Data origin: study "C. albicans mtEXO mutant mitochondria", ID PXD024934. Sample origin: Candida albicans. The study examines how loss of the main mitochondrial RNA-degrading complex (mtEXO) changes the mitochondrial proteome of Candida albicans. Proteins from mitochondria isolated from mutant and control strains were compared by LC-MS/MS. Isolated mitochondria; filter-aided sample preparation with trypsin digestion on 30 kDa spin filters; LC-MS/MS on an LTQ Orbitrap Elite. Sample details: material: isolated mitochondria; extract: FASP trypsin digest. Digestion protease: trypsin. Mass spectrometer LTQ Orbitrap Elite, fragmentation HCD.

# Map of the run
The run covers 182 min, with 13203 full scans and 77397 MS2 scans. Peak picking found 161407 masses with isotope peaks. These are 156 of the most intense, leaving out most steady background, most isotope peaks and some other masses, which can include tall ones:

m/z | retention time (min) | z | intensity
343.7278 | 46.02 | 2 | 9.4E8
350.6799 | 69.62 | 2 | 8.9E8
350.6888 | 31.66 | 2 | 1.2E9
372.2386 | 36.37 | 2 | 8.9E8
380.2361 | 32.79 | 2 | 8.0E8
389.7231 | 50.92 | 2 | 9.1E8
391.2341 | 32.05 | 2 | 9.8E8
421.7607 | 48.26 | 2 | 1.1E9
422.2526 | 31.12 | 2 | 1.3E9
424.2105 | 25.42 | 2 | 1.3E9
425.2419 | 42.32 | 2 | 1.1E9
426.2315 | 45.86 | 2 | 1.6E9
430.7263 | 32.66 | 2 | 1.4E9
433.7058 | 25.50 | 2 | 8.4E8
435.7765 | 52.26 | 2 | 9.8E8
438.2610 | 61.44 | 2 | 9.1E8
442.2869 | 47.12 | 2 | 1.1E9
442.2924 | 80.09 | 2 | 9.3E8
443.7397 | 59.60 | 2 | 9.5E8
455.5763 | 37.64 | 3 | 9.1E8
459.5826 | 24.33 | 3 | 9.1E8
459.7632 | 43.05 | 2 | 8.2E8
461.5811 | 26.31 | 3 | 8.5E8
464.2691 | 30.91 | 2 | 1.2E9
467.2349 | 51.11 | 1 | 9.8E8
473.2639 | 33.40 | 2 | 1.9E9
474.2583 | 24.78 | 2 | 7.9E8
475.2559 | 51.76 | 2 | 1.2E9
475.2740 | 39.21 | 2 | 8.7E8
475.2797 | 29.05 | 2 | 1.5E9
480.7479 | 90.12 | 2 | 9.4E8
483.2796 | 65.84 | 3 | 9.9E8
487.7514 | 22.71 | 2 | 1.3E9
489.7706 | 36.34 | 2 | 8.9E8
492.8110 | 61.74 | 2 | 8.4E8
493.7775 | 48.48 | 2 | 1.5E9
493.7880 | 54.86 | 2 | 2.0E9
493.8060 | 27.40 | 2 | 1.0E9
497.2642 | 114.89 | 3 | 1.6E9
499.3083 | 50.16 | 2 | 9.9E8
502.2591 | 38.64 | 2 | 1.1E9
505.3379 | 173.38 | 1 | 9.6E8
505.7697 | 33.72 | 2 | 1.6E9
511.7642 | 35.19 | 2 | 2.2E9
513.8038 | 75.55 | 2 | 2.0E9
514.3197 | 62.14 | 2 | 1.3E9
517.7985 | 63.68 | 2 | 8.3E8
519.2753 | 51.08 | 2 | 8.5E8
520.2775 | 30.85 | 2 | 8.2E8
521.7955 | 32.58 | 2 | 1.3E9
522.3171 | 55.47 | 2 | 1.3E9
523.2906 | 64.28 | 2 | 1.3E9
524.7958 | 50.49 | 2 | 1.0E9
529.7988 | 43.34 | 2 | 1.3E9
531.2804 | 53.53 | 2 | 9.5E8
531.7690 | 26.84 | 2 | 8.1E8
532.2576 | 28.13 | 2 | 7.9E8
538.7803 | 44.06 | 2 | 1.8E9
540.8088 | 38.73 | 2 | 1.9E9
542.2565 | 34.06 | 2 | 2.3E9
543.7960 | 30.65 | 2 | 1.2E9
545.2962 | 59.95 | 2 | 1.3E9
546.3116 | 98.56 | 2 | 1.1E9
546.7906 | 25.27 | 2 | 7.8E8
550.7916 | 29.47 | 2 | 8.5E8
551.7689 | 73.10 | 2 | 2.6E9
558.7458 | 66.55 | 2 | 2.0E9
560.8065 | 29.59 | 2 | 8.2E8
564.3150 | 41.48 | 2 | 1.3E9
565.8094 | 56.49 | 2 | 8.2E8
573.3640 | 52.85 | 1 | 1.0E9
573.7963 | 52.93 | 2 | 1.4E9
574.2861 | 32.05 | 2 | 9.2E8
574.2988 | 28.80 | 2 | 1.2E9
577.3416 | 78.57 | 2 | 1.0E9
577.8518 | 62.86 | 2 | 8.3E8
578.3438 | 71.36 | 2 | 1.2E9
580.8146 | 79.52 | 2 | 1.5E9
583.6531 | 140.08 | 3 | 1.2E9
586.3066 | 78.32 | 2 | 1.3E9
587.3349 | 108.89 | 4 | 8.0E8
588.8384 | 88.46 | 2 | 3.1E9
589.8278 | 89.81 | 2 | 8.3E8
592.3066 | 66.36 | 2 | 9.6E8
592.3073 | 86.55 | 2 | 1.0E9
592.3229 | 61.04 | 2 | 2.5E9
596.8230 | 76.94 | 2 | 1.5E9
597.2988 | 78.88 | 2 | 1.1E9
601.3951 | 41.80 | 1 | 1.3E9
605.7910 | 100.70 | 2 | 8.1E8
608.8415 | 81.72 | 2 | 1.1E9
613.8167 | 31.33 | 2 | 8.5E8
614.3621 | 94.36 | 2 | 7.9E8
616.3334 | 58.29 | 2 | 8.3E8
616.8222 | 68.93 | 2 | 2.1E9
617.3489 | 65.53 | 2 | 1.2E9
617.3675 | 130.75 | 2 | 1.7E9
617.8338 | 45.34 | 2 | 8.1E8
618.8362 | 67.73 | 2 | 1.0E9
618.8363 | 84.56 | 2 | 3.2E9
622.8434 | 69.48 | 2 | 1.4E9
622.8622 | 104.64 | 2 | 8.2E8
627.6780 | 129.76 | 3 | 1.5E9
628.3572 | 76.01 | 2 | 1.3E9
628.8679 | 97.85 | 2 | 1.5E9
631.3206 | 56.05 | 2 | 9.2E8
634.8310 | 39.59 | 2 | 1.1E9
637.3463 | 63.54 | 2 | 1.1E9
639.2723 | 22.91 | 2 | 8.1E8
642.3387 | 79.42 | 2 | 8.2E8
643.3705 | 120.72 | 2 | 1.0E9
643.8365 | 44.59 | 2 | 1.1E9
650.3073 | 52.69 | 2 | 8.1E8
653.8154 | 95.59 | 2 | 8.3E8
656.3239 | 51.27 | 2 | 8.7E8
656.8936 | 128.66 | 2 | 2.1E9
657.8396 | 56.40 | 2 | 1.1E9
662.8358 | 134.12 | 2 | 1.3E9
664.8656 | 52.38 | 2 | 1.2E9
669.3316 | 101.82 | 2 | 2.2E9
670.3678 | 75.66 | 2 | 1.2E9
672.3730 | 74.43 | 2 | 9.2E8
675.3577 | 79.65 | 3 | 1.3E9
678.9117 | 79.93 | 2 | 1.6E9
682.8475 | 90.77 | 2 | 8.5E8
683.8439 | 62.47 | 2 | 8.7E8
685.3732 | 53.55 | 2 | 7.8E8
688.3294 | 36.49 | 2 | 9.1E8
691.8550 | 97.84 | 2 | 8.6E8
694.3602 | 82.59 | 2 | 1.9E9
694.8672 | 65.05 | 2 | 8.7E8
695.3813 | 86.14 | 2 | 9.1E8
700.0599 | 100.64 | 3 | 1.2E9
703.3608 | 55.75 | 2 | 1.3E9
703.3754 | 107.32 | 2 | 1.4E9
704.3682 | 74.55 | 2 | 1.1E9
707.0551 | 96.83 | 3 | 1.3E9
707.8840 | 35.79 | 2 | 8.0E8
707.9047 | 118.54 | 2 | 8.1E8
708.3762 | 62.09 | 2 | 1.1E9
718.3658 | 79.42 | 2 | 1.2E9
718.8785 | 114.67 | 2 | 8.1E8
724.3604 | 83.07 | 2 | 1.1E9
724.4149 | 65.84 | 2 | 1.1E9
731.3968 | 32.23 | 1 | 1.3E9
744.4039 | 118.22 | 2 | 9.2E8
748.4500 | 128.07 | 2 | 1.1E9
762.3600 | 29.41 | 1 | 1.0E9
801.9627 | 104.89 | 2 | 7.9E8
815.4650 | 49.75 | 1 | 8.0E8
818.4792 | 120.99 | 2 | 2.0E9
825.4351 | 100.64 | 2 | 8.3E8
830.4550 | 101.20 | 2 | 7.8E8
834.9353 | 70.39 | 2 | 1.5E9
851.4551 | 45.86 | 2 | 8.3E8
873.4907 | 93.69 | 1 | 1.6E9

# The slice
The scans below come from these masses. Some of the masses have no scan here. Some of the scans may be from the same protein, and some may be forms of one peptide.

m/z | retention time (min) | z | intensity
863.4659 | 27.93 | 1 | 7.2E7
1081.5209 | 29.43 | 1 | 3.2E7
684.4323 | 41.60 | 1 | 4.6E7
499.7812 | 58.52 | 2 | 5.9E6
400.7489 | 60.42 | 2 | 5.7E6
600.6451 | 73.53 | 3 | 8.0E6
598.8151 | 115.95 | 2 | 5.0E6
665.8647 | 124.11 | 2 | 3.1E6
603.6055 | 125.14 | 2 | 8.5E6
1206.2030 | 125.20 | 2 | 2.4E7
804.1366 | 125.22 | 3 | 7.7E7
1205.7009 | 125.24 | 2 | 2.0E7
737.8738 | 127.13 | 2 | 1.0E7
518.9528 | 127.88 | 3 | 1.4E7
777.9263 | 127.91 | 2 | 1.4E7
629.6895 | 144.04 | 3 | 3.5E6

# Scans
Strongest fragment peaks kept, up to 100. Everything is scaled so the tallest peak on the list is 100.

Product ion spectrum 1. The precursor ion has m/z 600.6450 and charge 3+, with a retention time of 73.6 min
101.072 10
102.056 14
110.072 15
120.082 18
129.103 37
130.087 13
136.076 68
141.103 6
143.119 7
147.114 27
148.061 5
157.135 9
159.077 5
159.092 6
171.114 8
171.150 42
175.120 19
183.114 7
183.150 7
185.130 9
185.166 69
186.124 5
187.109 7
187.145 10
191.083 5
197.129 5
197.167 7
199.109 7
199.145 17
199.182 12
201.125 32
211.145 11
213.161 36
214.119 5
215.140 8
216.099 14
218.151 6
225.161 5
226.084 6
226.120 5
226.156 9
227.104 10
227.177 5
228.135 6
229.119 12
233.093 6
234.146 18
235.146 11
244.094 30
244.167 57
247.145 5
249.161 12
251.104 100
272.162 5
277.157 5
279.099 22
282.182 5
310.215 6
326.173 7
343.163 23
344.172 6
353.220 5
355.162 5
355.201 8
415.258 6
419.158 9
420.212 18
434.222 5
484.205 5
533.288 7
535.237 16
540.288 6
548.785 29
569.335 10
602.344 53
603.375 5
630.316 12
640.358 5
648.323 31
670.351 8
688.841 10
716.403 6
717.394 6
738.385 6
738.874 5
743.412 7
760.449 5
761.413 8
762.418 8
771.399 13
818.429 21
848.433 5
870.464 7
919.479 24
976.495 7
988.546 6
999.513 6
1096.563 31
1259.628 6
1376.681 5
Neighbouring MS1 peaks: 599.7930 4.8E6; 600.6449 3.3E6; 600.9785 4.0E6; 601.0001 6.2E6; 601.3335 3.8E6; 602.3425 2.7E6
Best candidate: VVNEVYPEVTHVVC[+57.0215]R (very high, 99%)
From: RNA polymerase II subunit A C-terminal domain phosphatase (CAALFM_C307460WA, Q5ADU9)
Marked peaks: 136.076 [imm(Y)], 171.150 [a2], 1096.563 [y9], 548.785 [y9^2], 343.163 [internal VNE], 175.120 [y1], 199.145 [b2], 110.072 [imm(H)], 102.056 [imm(E)], 771.399 [y6], 630.316 [y10^2], 670.351 [y5], 326.173 [internal PEV], 870.464 [y7], 533.288 [y4], 1259.628 [y10], 999.513 [y8], 434.222 [y3]

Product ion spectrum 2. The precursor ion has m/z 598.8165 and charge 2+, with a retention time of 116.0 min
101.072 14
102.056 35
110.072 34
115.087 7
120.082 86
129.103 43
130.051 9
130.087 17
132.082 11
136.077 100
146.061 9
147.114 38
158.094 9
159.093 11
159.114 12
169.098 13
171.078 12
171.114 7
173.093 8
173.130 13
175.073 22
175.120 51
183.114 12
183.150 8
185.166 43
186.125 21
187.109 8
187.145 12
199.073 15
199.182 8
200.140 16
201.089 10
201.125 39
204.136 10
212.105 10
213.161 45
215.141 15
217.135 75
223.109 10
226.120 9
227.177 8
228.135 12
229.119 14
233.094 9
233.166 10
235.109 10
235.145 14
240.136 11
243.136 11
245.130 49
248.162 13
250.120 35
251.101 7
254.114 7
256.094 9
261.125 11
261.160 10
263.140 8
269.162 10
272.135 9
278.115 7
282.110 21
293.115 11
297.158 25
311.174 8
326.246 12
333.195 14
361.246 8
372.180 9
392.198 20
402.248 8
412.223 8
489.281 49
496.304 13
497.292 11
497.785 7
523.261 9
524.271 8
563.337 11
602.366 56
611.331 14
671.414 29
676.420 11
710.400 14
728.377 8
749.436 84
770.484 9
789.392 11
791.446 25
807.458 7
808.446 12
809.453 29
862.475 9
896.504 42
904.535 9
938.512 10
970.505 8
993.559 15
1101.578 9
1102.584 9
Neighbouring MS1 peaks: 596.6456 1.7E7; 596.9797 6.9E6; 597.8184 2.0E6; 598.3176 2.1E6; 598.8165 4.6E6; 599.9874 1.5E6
Best candidate: DSPFFLSINR as its M+1 isotope (very high, 99%)
From: Alpha-1,3/1,6-mannosyltransferase ALG2 (ALG2, Q59LF2)
Marked peaks: 120.082 [imm(F)], 749.436 [y6], 602.366 [y5], 175.120 [y1], 489.281 [y4], 896.504 [y7], 175.073 [a2], 282.110 [b3-H2O], 392.198 [internal PFF], 993.559 [y8], 272.135 [y2-NH3], 158.094 [y1-NH3], 402.248 [y3]

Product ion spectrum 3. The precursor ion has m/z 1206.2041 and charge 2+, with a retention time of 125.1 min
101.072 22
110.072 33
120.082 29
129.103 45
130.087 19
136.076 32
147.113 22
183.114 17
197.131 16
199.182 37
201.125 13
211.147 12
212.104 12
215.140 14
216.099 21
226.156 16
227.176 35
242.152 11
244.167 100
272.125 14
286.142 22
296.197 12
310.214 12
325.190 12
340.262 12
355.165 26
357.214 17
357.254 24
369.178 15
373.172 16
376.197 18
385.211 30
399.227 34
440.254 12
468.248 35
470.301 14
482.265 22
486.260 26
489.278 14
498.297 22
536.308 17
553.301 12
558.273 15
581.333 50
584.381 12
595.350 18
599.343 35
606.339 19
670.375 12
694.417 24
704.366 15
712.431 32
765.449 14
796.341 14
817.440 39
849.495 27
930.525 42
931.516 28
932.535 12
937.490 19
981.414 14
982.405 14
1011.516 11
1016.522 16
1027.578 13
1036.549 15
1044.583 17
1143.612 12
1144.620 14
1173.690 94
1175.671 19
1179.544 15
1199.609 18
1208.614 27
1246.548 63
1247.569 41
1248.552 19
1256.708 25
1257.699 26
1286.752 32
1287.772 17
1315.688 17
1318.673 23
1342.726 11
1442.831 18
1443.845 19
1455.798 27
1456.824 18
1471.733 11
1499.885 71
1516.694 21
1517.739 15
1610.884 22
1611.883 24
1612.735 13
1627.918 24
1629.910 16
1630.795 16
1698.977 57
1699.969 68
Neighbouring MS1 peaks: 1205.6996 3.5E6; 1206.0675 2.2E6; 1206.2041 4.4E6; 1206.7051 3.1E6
Best candidate: LLGDVTIAQGGVLPNIHQNLLPK as its M+1 isotope (very high, 99%)
From: Histone H2A.1 (HTA1, Q59SU5)
Marked peaks: 244.167 [y2], 1173.690 [y10], 1499.885 [y14], 1699.969 [b17 M+1], 1698.977 [b17], 581.333 [b6-H2O], 129.103 [y1-H2O], 199.182 [a2], 599.343 [b6], 227.176 [b2], 399.227 [b4], 110.072 [imm(H)], 712.431 [b7], 1286.752 [y11], 385.211 [internal LGDV], 849.495 [y7], 694.417 [b7-H2O], 1627.918 [y15], 1611.883 [y15-NH3 M+1], 357.254 [y3], 147.113 [y1], 101.072 [imm(Q)], 286.142 [internal LGD], 498.297 [b5], 1610.884 [y15-NH3], 130.087 [y1-NH3], 1443.845 [y13 M+1], 1442.831 [y13], 226.156 [y2-H2O], 373.172 [internal GDVT], 272.125 [internal GDV], 765.449 [b8-H2O], 470.301 [a5], 1027.578 [b20^2], 310.214 [internal VLP], 584.381 [y5], 325.190 [internal LPN]

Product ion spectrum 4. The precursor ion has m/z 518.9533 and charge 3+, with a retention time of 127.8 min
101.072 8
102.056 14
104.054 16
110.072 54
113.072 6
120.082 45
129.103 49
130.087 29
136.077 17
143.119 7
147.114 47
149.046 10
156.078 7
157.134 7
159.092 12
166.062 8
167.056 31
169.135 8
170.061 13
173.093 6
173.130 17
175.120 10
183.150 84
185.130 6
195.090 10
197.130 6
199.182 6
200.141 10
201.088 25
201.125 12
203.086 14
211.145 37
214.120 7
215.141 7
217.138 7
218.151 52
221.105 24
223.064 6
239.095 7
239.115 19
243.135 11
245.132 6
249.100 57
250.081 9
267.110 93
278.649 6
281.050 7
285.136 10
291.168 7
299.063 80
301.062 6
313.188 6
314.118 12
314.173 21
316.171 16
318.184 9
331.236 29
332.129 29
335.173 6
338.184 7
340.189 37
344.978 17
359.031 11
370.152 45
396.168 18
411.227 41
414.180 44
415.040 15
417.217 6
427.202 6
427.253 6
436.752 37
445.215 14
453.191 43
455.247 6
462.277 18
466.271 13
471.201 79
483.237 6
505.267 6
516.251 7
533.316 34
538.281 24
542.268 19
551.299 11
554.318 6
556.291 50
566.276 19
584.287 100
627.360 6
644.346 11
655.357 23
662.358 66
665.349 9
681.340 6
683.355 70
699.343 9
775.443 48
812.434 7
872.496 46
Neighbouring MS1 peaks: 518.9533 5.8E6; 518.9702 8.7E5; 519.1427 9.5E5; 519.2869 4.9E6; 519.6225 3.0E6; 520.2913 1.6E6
Best candidate: EHFGIVPLEAMLAK (very high, 99%)
From: Alpha-1,3/1,6-mannosyltransferase ALG2 (ALG2, Q59LF2)
Marked peaks: 584.287 [b5], 267.110 [b2], 183.150 [internal PL-CO], 471.201 [b4], 683.355 [b6], 662.358 [y6], 249.100 [b2-H2O], 110.072 [imm(H)], 218.151 [y2], 556.291 [a5], 129.103 [y1-H2O], 775.443 [y7], 147.114 [y1], 872.496 [y8], 120.082 [imm(F)], 414.180 [b3], 453.191 [b4-H2O], 411.227 [internal PLEA], 211.145 [internal PL], 436.752 [y8^2], 340.189 [internal PLE], 533.316 [y5], 130.087 [y1-NH3], 331.236 [y3], 332.129 [internal EAM], 201.088 [internal EA], 538.281 [b10-H2O^2], 655.357 [a6], 314.173 [internal LEA], 542.268 [internal PLEAM], 239.115 [a2], 566.276 [b5-H2O], 396.168 [b3-H2O], 462.277 [y4], 316.171 [internal AML], 104.054 [imm(M)], 102.056 [a1], 445.215 [internal LEAM], 203.086 [internal AM], 201.125 [y2-NH3], 314.118 [internal EAM-H2O], 243.135 [internal LE], 644.346 [y6-H2O], 285.136 [internal HF], 200.141 [y2-H2O], 665.349 [b6-H2O], 318.184 [internal FGI], 169.135 [internal VP-CO], 217.138 [internal ML-CO], 215.141 [internal LE-CO], 157.134 [internal LA-CO], 185.130 [internal LA], 197.130 [internal VP], 173.093 [internal EA-CO], 245.132 [internal ML]

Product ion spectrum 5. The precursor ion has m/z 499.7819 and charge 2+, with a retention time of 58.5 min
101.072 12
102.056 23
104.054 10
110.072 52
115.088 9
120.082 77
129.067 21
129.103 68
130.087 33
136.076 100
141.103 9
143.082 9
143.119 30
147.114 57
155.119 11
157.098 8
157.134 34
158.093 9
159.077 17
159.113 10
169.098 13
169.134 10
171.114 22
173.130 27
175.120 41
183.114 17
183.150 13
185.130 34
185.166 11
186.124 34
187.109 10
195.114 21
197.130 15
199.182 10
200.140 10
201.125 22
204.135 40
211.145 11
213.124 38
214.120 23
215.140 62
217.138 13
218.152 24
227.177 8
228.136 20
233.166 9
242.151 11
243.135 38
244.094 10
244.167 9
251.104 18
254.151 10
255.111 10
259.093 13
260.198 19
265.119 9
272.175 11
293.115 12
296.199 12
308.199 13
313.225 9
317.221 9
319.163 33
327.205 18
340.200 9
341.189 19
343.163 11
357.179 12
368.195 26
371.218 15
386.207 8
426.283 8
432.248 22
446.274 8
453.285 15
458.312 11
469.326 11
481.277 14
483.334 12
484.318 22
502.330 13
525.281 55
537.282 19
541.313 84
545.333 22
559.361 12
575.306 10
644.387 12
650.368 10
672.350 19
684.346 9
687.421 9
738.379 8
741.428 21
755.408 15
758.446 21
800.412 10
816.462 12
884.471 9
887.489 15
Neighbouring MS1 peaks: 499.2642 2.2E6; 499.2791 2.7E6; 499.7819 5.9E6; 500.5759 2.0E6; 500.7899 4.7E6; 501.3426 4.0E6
Best candidate: no peptide assigned

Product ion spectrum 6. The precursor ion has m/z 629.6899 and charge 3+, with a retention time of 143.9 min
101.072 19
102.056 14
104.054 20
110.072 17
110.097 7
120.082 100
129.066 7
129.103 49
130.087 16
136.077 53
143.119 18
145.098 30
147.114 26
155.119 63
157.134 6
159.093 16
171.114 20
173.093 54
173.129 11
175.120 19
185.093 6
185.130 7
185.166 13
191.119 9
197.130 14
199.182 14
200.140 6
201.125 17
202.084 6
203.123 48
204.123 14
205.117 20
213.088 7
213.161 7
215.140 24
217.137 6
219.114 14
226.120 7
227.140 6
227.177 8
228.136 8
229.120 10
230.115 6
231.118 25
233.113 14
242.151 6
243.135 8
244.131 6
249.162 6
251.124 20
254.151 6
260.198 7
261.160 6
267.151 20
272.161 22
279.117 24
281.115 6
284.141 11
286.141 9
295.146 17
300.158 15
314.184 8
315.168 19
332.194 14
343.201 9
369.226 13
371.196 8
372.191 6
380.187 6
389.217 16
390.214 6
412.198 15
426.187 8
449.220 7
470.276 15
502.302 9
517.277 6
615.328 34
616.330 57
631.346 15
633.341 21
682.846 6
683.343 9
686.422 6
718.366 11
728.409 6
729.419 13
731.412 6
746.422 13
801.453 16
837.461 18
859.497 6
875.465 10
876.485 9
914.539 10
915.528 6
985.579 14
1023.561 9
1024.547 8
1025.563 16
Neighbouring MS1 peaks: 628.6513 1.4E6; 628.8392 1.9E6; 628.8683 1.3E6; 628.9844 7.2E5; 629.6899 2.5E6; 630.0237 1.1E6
Best candidate: NSLIQQTELLLYTPPR as its M+1 isotope (high, 90%)
From: Alpha-1,3/1,6-mannosyltransferase ALG2 (ALG2, Q59LF2)
Marked peaks: 616.330 [y5-H2O M+1], 136.077 [imm(Y)], 615.328 [y5-H2O], 633.341 [y5], 175.120 [y1], 315.168 [b3], 101.072 [imm(Q)], 470.276 [y4], 102.056 [imm(E)], 746.422 [y6], 369.226 [y3], 728.409 [y6-H2O], 202.084 [b2], 859.497 [y7]

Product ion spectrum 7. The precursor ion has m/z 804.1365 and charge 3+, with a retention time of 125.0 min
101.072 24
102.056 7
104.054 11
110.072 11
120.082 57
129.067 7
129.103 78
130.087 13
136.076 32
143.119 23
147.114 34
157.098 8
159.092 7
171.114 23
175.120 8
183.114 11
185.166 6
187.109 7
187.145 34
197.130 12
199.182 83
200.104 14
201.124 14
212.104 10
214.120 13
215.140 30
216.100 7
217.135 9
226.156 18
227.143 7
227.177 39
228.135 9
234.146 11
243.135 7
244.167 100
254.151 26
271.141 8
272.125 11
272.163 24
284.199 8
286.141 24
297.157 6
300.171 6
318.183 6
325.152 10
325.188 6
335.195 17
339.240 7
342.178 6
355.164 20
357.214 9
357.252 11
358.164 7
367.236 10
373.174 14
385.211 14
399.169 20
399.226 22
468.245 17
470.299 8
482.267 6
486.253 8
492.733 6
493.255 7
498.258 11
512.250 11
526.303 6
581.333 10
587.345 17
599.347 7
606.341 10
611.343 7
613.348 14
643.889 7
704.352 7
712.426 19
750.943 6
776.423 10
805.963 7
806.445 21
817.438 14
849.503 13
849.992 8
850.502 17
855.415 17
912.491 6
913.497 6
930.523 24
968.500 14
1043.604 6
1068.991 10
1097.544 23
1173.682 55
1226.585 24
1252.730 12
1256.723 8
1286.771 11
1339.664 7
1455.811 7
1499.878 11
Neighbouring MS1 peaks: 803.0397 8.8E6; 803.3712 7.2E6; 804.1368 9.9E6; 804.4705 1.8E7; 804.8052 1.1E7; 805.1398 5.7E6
Best candidate: LLGDVTIAQGGVLPNIHQNLLPK (very high, 99%)
From: Histone H2A.1 (HTA1, Q59SU5)
Marked peaks: 244.167 [y2], 199.182 [a2], 129.103 [y1-H2O], 1173.682 [y10], 227.177 [b2], 147.114 [y1], 101.072 [imm(Q)], 286.141 [internal LGD], 399.226 [b4], 712.426 [b7], 226.156 [y2-H2O], 587.345 [y10^2], 373.174 [internal GDVT], 385.211 [internal LGDV], 849.503 [y7], 214.120 [internal GGV], 130.087 [y1-NH3], 272.125 [internal GDV], 1286.771 [y11], 110.072 [imm(H)], 1499.878 [y14], 357.252 [y3], 581.333 [b6-H2O], 367.236 [internal GVLP], 849.992 [b17^2], 284.199 [b3], 339.240 [y3-H2O], 704.352 [internal PNIHQN], 805.963 [y15-NH3^2], 643.889 [y11^2], 599.347 [b6], 493.255 [internal NIHQ], 227.143 [y2-NH3], 342.178 [internal QGGV], 325.188 [internal LPN]

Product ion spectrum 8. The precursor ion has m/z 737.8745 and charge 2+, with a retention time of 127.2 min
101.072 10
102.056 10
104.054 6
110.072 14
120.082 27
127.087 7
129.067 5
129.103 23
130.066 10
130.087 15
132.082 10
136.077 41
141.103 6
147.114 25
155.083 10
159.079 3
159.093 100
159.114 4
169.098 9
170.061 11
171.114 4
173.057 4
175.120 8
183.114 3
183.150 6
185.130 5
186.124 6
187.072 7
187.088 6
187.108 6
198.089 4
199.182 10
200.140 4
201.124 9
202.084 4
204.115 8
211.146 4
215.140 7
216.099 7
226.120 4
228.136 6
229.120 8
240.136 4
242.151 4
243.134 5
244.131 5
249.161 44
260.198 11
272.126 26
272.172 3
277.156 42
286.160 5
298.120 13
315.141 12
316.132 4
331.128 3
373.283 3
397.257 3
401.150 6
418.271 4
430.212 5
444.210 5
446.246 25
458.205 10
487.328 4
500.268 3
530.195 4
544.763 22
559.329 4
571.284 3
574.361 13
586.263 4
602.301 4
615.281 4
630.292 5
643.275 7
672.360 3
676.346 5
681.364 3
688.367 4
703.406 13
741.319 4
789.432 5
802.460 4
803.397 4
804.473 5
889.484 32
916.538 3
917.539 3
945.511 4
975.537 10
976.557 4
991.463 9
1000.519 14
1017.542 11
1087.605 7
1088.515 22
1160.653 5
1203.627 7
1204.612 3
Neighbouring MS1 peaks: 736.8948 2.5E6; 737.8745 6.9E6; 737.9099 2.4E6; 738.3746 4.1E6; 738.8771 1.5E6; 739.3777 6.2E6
Best candidate: GDVWQWESNLIK (very high, 99%)
From: RNA polymerase II subunit A C-terminal domain phosphatase (CAALFM_C307460WA, Q5ADU9)
Marked peaks: 159.093 [imm(W)], 889.484 [y7], 272.126 [b3], 147.114 [y1], 129.103 [y1-H2O], 130.087 [y1-NH3], 1000.519 [y8-NH3], 574.361 [y5], 703.406 [y6], 1017.542 [y8], 260.198 [y2], 458.205 [b4], 101.072 [imm(Q)], 102.056 [imm(E)], 1203.627 [y9], 430.212 [a4], 244.131 [a3], 444.210 [internal ESNL], 173.057 [b2], 586.263 [b5], 487.328 [y4], 500.268 [y8-H2O^2], 331.128 [internal ESN], 373.283 [y3]

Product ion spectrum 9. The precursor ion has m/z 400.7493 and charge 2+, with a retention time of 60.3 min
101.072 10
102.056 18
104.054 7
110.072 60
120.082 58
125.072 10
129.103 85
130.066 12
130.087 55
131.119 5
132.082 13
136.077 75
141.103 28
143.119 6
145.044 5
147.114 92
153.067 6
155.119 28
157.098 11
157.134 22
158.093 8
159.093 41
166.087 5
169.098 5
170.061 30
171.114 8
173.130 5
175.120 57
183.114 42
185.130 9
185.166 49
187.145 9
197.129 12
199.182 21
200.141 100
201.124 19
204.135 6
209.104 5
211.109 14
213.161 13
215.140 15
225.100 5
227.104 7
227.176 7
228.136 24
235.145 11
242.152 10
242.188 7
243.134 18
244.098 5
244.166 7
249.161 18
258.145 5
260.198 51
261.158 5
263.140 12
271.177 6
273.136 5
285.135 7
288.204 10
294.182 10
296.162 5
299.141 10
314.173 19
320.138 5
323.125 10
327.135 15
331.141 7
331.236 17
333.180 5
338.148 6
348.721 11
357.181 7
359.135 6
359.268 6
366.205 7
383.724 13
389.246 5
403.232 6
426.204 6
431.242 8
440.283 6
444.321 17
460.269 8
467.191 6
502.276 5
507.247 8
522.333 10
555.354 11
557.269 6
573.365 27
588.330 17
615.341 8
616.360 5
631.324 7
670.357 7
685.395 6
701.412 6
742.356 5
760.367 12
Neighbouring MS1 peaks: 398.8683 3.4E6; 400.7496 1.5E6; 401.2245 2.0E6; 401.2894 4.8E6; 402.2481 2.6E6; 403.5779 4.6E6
Best candidate: NIELAIK (high, 95%)
From: Alpha-1,3/1,6-mannosyltransferase ALG2 (ALG2, Q59LF2)
Marked peaks: 200.141 [a2], 147.114 [y1], 129.103 [y1-H2O], 130.087 [y1-NH3], 260.198 [y2], 573.365 [y5], 228.136 [b2], 314.173 [internal ELA], 102.056 [imm(E)], 331.236 [y3], 444.321 [y4], 211.109 [b2-NH3], 555.354 [y5-H2O], 357.181 [b3], 242.188 [y2-H2O], 296.162 [internal ELA-H2O]
Probable co-eluting peptide: VLNIEEAHFK/3 at m/z 400.55, with 213.161 [b2], 294.182 [y2], 431.242 [y3], 502.276 [y4], 631.324 [y5], 760.367 [y6]

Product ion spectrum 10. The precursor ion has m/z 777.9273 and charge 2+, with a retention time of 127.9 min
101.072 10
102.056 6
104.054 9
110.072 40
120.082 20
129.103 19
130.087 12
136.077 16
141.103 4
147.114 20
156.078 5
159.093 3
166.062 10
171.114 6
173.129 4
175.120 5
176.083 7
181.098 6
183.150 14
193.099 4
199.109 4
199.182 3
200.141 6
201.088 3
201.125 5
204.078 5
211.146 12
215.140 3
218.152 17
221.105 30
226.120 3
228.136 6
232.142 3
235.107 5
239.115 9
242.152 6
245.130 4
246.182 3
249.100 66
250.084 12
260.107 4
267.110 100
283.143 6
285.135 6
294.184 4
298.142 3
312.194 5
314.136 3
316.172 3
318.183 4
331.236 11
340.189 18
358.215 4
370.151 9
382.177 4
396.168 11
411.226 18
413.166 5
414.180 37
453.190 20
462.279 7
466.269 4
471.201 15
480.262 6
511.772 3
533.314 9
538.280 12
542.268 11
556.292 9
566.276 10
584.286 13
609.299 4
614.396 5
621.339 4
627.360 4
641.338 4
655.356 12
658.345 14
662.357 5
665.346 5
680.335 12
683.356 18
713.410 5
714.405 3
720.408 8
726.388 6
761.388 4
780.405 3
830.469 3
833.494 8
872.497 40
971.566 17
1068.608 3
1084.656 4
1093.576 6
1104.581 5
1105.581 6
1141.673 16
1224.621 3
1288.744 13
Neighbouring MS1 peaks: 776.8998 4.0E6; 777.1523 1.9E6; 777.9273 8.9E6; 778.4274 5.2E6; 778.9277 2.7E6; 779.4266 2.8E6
Same neutral mass as scan 4, at another charge and at about the same time. The peaks in common include scan 4's b6, y1, y2, y3, y4, y5, y6 and y8.
Best candidate: EHFGIVPLEAMLAK (very high, 99%)
From: Alpha-1,3/1,6-mannosyltransferase ALG2 (ALG2, Q59LF2)
Marked peaks: 267.110 [b2], 249.100 [b2-H2O], 110.072 [imm(H)], 872.497 [y8], 414.180 [b3], 453.190 [b4-H2O], 147.114 [y1], 120.082 [imm(F)], 129.103 [y1-H2O], 683.356 [b6], 340.189 [internal PLE], 411.226 [internal PLEA], 218.152 [y2], 971.566 [y9], 1141.673 [y11], 471.201 [b4], 183.150 [internal PL-CO], 584.286 [b5], 1288.744 [y12], 655.356 [a6], 211.146 [internal PL], 130.087 [y1-NH3], 542.268 [internal PLEAM], 331.236 [y3], 396.168 [b3-H2O], 566.276 [b5-H2O], 239.115 [a2], 556.292 [a5], 104.054 [imm(M)], 533.314 [y5], 462.279 [y4], 200.141 [y2-H2O], 102.056 [a1], 171.114 [internal GI], 1093.576 [b10], 285.135 [internal HF], 665.346 [b6-H2O], 662.357 [y6], 713.410 [y13^2], 201.125 [y2-NH3], 318.183 [internal FGI], 1084.656 [y10], 1224.621 [b11], 201.088 [internal EA], 511.772 [b9^2], 316.172 [internal AML], 780.405 [b7]

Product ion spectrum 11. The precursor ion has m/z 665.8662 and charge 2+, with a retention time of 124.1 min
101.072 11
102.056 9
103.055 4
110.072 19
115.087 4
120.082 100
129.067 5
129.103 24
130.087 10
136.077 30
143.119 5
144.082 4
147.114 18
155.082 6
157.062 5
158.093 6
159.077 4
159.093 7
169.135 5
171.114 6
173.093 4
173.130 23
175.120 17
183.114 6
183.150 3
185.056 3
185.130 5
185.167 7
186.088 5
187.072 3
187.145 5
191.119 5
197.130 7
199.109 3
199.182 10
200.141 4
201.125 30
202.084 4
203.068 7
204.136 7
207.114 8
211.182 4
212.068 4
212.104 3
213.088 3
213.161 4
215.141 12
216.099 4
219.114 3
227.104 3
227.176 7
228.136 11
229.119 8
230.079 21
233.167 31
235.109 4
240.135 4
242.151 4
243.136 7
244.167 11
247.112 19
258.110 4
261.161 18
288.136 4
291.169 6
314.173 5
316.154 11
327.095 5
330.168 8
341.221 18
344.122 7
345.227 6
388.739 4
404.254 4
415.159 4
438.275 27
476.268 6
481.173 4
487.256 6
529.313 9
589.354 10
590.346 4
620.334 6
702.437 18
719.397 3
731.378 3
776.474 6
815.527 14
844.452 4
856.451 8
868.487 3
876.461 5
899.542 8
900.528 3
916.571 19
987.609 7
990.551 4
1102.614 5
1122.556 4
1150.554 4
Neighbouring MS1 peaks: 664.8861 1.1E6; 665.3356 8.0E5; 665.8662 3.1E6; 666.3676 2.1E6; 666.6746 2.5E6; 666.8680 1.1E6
Best candidate: DNNATILLMGLR (very high, 99%)
From: GTP-binding protein (CAALFM_CR03180WA, A0A1D8PSF4)
Marked peaks: 230.079 [b2], 916.571 [y8], 702.437 [y6], 175.120 [y1], 815.527 [y7], 589.354 [y5], 899.542 [y8-NH3], 987.609 [y9], 344.122 [b3], 476.268 [y4], 345.227 [y3], 158.093 [y1-NH3], 327.095 [b3-NH3], 415.159 [b4], 212.068 [b2-H2O], 202.084 [a2]

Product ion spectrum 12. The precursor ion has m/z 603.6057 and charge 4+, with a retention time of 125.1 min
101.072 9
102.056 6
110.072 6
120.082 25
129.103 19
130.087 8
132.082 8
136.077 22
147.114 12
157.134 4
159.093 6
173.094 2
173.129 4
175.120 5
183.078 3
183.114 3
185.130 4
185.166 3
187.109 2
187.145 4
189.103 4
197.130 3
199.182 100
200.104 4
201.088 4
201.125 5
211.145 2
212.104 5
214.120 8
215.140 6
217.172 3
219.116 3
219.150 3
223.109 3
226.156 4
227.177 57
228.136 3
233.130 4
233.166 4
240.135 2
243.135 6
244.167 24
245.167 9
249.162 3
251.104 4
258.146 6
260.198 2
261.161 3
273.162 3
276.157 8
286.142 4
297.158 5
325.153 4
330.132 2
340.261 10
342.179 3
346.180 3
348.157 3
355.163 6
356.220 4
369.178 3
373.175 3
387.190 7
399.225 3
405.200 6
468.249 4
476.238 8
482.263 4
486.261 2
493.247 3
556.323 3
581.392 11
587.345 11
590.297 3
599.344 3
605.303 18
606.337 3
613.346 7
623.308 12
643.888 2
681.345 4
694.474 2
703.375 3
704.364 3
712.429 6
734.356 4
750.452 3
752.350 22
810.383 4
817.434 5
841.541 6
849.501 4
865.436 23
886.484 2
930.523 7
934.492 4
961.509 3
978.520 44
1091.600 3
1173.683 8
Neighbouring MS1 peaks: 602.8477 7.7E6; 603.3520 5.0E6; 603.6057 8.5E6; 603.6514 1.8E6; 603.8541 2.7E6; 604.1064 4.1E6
Best candidate: LLGDVTIAQGGVLPNIHQNLLPK as its M+1 isotope (high, 90%)
From: Histone H2A.1 (HTA1, Q59SU5)
Marked peaks: 199.182 [a2], 227.177 [b2], 244.167 [y2], 129.103 [y1-H2O], 147.114 [y1], 587.345 [y10^2], 101.072 [imm(Q)], 214.120 [internal GGV], 1173.683 [y10], 130.087 [y1-NH3], 110.072 [imm(H)], 712.429 [b7], 226.156 [y2-H2O], 286.142 [internal LGD], 849.501 [y7], 599.344 [b6], 399.225 [b4], 342.179 [internal QGGV], 373.175 [internal GDVT], 643.888 [y11^2]

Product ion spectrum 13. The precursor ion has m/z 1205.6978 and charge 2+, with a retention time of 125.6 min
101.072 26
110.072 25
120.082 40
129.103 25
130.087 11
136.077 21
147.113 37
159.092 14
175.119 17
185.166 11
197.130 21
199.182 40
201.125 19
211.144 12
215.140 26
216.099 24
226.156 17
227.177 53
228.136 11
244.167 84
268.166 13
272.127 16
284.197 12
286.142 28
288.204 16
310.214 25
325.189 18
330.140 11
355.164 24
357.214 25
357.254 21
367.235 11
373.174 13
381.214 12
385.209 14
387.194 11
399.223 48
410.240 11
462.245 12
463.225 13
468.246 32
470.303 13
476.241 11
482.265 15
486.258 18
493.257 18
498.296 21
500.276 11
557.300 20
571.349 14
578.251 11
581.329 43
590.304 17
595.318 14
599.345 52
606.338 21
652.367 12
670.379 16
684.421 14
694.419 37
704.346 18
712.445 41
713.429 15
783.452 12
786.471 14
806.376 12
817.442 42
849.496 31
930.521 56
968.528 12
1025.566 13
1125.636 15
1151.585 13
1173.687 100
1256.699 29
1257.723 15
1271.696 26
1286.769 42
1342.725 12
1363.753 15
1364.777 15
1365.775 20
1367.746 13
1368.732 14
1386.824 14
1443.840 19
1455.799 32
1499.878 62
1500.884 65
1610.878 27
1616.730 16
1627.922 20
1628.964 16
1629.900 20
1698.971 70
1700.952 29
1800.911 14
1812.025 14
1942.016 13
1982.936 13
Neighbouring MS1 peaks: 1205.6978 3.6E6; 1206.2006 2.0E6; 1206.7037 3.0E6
The same neutral mass as scan 7, at another charge. The peaks in common include scan 7's b6, y1, y2, y3, y7, y10, y11 and y14.
Best candidate: LLGDVTIAQGGVLPNIHQNLLPK (very high, 99%)
From: Histone H2A.1 (HTA1, Q59SU5)
Marked peaks: 1173.687 [y10], 244.167 [y2], 1698.971 [b17], 1500.884 [y14 M+1], 1499.878 [y14], 227.177 [b2], 599.345 [b6], 399.223 [b4], 581.329 [b6-H2O], 1286.769 [y11], 712.445 [y6], 199.182 [a2], 147.113 [y1], 694.419 [b7-H2O], 849.496 [y7], 286.142 [internal LGD], 1610.878 [y15-NH3], 101.072 [imm(Q)], 215.140 [internal TI], 310.214 [internal VLP], 129.103 [y1-H2O], 110.072 [imm(H)], 357.254 [y3], 498.296 [b5], 197.130 [internal TI-H2O], 1627.922 [y15], 201.125 [internal VT], 493.257 [internal NIHQ], 325.189 [internal LPN], 704.346 [internal PNIHQN], 226.156 [y2-H2O], 590.304 [internal PNIHQ], 272.127 [internal GDV], 385.209 [internal LGDV], 571.349 [a6], 1812.025 [y17], 470.303 [a5], 373.174 [internal GDVT], 1025.566 [b11], 284.197 [b3], 211.144 [internal LP], 381.214 [b4-H2O], 783.452 [b8], 462.245 [internal PNIH], 968.528 [b10], 367.235 [internal GVLP], 228.136 [internal NI], 130.087 [y1-NH3]

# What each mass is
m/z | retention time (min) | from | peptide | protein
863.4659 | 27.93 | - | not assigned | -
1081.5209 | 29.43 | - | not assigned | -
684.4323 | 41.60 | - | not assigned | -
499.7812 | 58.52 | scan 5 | not assigned | -
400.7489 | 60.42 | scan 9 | NIELAIK | ALG2
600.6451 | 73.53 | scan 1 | VVNEVYPEVTHVVC[+57.0215]R | RNA polymerase II subunit A C-terminal domain phosphatase (Q5ADU9)
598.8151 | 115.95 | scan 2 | DSPFFLSINR as its M+1 isotope | ALG2
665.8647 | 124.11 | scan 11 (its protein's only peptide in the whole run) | DNNATILLMGLR | GTP-binding protein (A0A1D8PSF4) (rests on one peptide)
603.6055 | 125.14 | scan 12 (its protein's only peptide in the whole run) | LLGDVTIAQGGVLPNIHQNLLPK as its M+1 isotope | HTA1 (rests on one peptide)
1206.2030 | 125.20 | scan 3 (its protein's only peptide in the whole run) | LLGDVTIAQGGVLPNIHQNLLPK as its M+1 isotope | HTA1 (rests on one peptide)
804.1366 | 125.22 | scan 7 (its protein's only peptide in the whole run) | LLGDVTIAQGGVLPNIHQNLLPK | HTA1 (rests on one peptide)
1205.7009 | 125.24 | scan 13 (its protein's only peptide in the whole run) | LLGDVTIAQGGVLPNIHQNLLPK | HTA1 (rests on one peptide)
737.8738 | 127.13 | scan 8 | GDVWQWESNLIK | RNA polymerase II subunit A C-terminal domain phosphatase (Q5ADU9)
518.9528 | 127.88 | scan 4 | EHFGIVPLEAMLAK | ALG2
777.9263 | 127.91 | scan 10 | EHFGIVPLEAMLAK | ALG2
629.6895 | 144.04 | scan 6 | NSLIQQTELLLYTPPR as its M+1 isotope | ALG2

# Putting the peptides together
- Scans 1 and 8: 2 peptides of RNA polymerase II subunit A C-terminal domain phosphatase (CAALFM_C307460WA, Q5ADU9). These scans cover residues 312-323 and 554-568 of its 768 residues.
- Scans 2, 4, 6, 9 and 10: 4 peptides of Alpha-1,3/1,6-mannosyltransferase ALG2 (ALG2, Q59LF2). These scans cover residues 220-229, 235-241 and 332-361 of its 443 residues.